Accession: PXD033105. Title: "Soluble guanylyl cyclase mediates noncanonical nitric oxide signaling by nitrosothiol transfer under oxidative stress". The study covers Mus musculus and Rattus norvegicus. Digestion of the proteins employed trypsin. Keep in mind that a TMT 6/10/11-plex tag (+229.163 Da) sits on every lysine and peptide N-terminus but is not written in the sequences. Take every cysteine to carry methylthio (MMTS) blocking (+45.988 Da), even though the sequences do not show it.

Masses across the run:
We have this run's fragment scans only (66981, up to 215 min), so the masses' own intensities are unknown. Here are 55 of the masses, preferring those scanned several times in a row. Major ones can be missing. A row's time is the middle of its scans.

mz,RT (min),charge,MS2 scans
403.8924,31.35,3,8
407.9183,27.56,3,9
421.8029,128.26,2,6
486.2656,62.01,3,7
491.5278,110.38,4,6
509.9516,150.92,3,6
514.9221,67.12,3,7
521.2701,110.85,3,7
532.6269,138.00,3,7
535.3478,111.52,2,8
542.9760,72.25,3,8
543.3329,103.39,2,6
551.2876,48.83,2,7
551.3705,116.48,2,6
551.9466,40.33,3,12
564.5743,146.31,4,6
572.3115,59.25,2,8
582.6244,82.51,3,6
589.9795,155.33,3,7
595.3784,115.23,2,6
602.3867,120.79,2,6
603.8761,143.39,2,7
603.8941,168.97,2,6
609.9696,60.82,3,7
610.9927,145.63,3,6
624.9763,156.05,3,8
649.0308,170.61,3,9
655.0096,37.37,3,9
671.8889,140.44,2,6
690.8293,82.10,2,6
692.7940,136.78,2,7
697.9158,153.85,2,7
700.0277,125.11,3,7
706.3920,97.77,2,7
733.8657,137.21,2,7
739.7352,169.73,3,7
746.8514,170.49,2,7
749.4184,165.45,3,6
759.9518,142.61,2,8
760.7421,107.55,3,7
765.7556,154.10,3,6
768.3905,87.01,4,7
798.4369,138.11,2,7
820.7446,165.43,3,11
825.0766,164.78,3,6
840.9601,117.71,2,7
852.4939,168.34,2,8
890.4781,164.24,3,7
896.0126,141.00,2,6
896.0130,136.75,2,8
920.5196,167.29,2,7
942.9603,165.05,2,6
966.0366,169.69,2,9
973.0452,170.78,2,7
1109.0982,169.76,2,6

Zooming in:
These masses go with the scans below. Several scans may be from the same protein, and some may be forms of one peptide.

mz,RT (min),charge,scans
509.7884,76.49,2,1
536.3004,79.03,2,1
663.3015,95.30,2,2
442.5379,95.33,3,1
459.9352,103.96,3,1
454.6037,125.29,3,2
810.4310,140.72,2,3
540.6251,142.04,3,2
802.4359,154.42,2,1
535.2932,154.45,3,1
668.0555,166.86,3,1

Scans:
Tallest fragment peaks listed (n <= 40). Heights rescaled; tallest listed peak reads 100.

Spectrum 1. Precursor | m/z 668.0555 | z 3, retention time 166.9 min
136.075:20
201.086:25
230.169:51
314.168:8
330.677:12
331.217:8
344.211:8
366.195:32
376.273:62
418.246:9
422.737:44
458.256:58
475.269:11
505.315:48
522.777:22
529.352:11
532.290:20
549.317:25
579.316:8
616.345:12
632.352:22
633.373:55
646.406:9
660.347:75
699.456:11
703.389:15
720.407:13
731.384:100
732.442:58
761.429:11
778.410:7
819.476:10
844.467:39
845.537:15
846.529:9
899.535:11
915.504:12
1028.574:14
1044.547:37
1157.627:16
Fragment assignments:
- y1 +K, 376.273
- y2 +E, 505.315
- y3 +Q, 633.373
- y4 +V, 732.442
- b1 +T, 331.217
- b2 +S, 418.246
- b3 +G, 475.269
- b4 +G, 532.290
- b5 +Q, 660.347
- b6 +A, 731.384
- b7 +L, 844.467
- b8 +A, 915.504
- b9 +E, 1044.547
- b10 +L, 1157.627
- y3-NH3, 616.345
- a5, 632.352
- a6, 703.389
- AE internal, 201.086
- LAE internal, 314.168
- cleaved tag, 230.169
Best candidate: TSGGQALAELIVQEK 99%

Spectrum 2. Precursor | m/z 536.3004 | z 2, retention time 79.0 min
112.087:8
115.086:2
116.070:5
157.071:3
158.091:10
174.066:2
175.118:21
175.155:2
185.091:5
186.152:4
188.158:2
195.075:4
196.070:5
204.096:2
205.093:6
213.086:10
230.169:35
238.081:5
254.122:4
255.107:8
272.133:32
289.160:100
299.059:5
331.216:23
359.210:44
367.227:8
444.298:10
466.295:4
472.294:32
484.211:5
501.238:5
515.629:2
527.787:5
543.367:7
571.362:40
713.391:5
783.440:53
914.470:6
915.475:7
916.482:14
Fragment assignments:
- y1 +R, 175.118
- y2 +N, 289.160
- y4 +PD, 501.238
- y6 +LV, 713.391
- b1 +E, 359.210
- b2 +L, 472.294
- b3 +V, 571.362
- b5 +PD, 783.440
- y1-NH3, 158.091
- y2-NH3, 272.133
- y4-NH3, 484.211
- a1, 331.216
- a2, 444.298
- a3, 543.367
- prec-NH3²⁺, 527.787
- PD-CO internal, 185.091
- PD internal, 213.086
- immonium R-NH3, 112.087
- cleaved tag, 230.169
Best candidate: ELVPDNR 99%

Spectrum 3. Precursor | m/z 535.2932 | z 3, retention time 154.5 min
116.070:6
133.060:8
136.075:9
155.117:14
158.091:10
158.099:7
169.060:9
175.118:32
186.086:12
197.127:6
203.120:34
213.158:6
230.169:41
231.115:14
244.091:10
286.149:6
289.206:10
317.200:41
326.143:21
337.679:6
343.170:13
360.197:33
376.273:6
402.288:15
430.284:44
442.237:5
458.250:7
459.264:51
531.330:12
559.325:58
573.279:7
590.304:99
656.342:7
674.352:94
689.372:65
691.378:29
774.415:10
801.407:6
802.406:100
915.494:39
Fragment assignments:
- y1 +R, 175.118
- y3 +GQ, 360.197
- y4 +V, 459.264
- y5 +M, 590.304
- y6 +V, 689.372
- b1 +S, 317.200
- b2 +L, 430.284
- b3 +E, 559.325
- b4 +D, 674.352
- b5 +Q, 802.406
- b6 +L, 915.494
- y1-NH3, 158.091
- y2-NH3, 286.149
- y3-NH3, 343.170
- y4-NH3, 442.237
- y5-NH3, 573.279
- b4-H2O, 656.342
- a1, 289.206
- a2, 402.288
- a3, 531.330
- a5, 774.415
- GQ internal, 186.086
- VM-CO internal, 203.120
- LV internal, 213.158
- VM internal, 231.115
- DQ internal, 244.091
- cleaved tag, 230.169
Best candidate: SLEDQLVMVGQR 99%

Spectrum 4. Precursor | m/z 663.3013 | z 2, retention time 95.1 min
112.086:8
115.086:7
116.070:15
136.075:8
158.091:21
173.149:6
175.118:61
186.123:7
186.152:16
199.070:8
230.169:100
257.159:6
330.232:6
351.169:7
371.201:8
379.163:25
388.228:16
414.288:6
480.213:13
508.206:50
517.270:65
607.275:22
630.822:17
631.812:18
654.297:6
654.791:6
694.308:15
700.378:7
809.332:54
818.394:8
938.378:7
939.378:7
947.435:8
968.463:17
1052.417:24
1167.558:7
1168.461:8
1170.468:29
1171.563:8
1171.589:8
Fragment assignments:
- y1 +R, 175.118
- y3 +NV, 388.228
- y4 +E, 517.270
- y7 +VSD, 818.394
- y8 +E, 947.435
- b1 +C, 379.163
- b2 +E, 508.206
- b3 +V, 607.275
- b4 +S, 694.308
- b5 +D, 809.332
- b6 +E, 938.378
- b7 +N, 1052.417
- y1-NH3, 158.091
- y2-NH3, 257.159
- y3-NH3, 371.201
- a1, 351.169
- a2, 480.213
- prec-H2O²⁺, 654.297
- prec-NH3²⁺, 654.791
- immonium R-NH3, 112.086
- cleaved tag, 230.169
- b6 iso1, 939.378
Best candidate: CEVSDENVR 99%

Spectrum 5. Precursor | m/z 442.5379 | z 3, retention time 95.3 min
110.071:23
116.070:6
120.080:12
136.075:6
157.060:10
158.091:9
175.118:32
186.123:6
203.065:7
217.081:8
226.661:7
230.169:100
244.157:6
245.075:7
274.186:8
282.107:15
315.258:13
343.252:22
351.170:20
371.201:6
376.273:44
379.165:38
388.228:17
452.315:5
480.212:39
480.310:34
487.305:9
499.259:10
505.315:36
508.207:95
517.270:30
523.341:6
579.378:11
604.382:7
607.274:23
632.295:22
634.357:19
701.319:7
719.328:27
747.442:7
The same neutral mass as scan 4, at another charge and at about the same time. The peaks in common include that scan's b1, b2, b3, y1, y3 and y4.
Fragment assignments:
- y1 +R, 175.118
- y2 +V, 274.186
- y3 +N, 388.228
- y4 +E, 517.270
- y5 +D, 632.295
- y6 +S, 719.328
- b1 +C, 379.165
- b2 +E, 508.207
- b3 +V, 607.274
- y1-NH3, 158.091
- y3-NH3, 371.201
- y4-H2O, 499.259
- y6-H2O, 701.319
- a1, 351.170
- a2, 480.212
- SD internal, 203.065
- DE-CO internal, 217.081
- DE internal, 245.075
- cleaved tag, 230.169
Best candidate: CEVSDENVR 99%

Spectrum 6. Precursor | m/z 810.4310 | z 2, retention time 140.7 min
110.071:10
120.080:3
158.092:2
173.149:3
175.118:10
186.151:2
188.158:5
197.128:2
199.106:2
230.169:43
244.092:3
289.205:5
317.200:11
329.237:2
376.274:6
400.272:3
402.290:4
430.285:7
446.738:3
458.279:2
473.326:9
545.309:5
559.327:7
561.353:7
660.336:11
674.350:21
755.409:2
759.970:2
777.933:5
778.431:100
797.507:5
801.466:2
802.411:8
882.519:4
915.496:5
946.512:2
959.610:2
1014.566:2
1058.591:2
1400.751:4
Relative to scan 3, this peptide measures about 15.99 Da heavier. The peaks in common include that scan's b1, b2, b3, b4, b5, b6 and y1.
Fragment assignments:
- y1 +R, 175.118
- y8, 946.512
- b1 +S, 317.200
- b2 +L, 430.285
- b3 +E, 559.327
- b4 +D, 674.350
- b5 +Q, 802.411
- b6 +L, 915.496
- b7 +V, 1014.566
- y1-NH3, 158.092
- a1, 289.205
- a2, 402.290
- prec-CH4SO²⁺, 778.431
- cleaved tag, 230.169
Best candidate: SLEDQLVM(+15.99)VGQR 99%

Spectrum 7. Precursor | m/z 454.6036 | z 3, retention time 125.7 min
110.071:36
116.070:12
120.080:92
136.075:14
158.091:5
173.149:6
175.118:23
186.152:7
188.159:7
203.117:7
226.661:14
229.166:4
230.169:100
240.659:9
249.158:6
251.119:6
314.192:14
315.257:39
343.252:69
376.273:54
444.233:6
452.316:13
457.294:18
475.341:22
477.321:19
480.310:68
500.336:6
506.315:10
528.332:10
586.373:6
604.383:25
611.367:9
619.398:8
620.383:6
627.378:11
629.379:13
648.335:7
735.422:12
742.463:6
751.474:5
Fragment assignments:
- y1 +K, 376.273
- y2 +V, 475.341
- y3 +E, 604.383
- y4 +M, 735.422
- b1 +L, 343.252
- b2 +H, 480.310
- b2²⁺, 240.659
- b3 +F, 627.378
- b3²⁺, 314.192
- b5²⁺ +ME, 444.233
- y3-H2O, 586.373
- a1, 315.257
- a2, 452.316
- immonium H, 110.071
- immonium F, 120.080
- cleaved tag, 230.169
Best candidate: LHFMEVK 99%

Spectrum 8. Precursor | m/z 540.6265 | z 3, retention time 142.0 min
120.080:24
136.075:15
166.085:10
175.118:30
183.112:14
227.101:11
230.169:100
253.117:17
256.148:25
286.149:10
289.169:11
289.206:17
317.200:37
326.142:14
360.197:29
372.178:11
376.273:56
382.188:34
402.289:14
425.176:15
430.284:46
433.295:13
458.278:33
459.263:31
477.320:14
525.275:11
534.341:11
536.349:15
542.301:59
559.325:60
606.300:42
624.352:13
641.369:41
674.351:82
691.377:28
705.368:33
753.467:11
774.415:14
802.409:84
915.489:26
The same neutral mass as scan 6, in a different charge state. Recurring here: scan 6's b1, b2, b3, b4, b5, b6 and y1.
Fragment assignments:
- y1 +R, 175.118
- y3 +GQ, 360.197
- y4 +V, 459.263
- y5 +M(+15.99), 606.300
- y6 +V, 705.368
- b1 +S, 317.200
- b2 +L, 430.284
- b3 +E, 559.325
- b4 +D, 674.351
- b5 +Q, 802.409
- b6 +L, 915.489
- y2-NH3, 286.149
- y5-CH4SO, 542.301
- y6-CH4SO, 641.369
- a1, 289.206
- a2, 402.289
- a5, 774.415
- cleaved tag, 230.169
Best candidate: SLEDQLVM(+15.99)VGQR 90%

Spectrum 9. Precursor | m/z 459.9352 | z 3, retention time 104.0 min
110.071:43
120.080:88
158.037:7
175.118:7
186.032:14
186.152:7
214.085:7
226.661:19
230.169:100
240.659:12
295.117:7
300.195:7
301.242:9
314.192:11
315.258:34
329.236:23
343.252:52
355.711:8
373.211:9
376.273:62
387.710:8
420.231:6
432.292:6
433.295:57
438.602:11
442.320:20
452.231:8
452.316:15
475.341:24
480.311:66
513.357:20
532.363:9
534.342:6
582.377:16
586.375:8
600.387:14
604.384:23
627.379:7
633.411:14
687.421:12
Relative to scan 7, the neutral mass is about 15.99 Da heavier. Shared peaks include that scan's b1, b2, b2²⁺, b3, b3²⁺, y1, y2 and y3. Moved by the same mass, divided by the ion's charge: scan 7's b5²⁺ to 452.231.
Fragment assignments:
- y1 +K, 376.273
- y2 +V, 475.341
- y3 +E, 604.384
- b1 +L, 343.252
- b2 +H, 480.311
- b2²⁺, 240.659
- b3 +F, 627.379
- b3²⁺, 314.192
- b4²⁺ +M(+15.99), 387.710
- b5²⁺ +E, 452.231
- y3-H2O, 586.375
- y4-CH4SO, 687.421
- a1, 315.258
- a2, 452.316
- prec-CH4SO³⁺, 438.602
- immonium H, 110.071
- immonium F, 120.080
- cleaved tag, 230.169
Best candidate: LHFM(+15.99)EVK 99%

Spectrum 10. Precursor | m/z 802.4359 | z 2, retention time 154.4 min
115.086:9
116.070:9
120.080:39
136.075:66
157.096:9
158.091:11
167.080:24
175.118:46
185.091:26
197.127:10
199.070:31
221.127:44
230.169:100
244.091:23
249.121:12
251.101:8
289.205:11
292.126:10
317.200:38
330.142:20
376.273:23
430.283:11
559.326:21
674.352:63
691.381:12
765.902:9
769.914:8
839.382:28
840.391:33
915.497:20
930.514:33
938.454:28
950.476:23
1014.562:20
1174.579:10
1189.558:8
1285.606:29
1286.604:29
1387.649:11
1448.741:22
The same neutral mass as scan 3, in a different charge state and at about the same time. Recurring here: that scan's b1, b2, b3, b4, b6 and y1.
Fragment assignments:
- y1 +R, 175.118
- y8, 930.514
- y10 +ED, 1174.579
- b1 +S, 317.200
- b2 +L, 430.283
- b3 +E, 559.326
- b4 +D, 674.352
- b6 +QL, 915.497
- b7 +V, 1014.562
- y1-NH3, 158.091
- a1, 289.205
- cleaved tag, 230.169
Best candidate: SLEDQLVMVGQR 99%

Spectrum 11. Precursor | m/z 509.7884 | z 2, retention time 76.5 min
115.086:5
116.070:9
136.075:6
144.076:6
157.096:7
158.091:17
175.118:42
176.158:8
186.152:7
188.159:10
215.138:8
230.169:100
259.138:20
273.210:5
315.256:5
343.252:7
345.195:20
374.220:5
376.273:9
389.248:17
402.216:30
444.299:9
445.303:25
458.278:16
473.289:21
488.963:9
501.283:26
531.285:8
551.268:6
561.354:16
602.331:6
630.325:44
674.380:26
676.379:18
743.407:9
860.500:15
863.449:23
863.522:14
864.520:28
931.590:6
Fragment assignments:
- y1 +R, 175.118
- y3 +LT, 389.248
- y6 +GVE, 674.380
- b1 +D, 345.195
- b2 +G, 402.216
- b3 +V, 501.283
- b4 +E, 630.325
- b5 +L, 743.407
- y1-NH3, 158.091
- y2-NH3, 259.138
- a2, 374.220
- a3, 473.289
- a4, 602.331
- GV internal, 157.096
- LT internal, 215.138
- cleaved tag, 230.169
Best candidate: DGVELTR 99%

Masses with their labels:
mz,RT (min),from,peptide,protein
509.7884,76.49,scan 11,DGVELTR,Mybpc3
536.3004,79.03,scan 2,ELVPDNR,Mybpc3
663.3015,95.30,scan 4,CEVSDENVR,Mybpc3
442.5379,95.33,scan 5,CEVSDENVR,Mybpc3
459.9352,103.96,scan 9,LHFM(+15.99)EVK,Mybpc3
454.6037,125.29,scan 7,LHFMEVK,Mybpc3
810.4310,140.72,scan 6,SLEDQLVM(+15.99)VGQR,Mybpc3
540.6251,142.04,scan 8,SLEDQLVM(+15.99)VGQR,Mybpc3
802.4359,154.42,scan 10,SLEDQLVMVGQR,Mybpc3
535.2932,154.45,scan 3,SLEDQLVMVGQR,Mybpc3
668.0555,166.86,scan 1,TSGGQALAELIVQEK,Mybpc3

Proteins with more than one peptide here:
- Scans 1, 2, 3, 4, 5, 6, 7, 8, 9, 10 and 11: 6 peptides of Myosin-binding protein C, cardiac-type (Mybpc3, P56741, Rattus norvegicus). These scans cover residues 459-470, 489-495, 529-543, 566-574, 583-589 and 629-635 of its 1274 residues.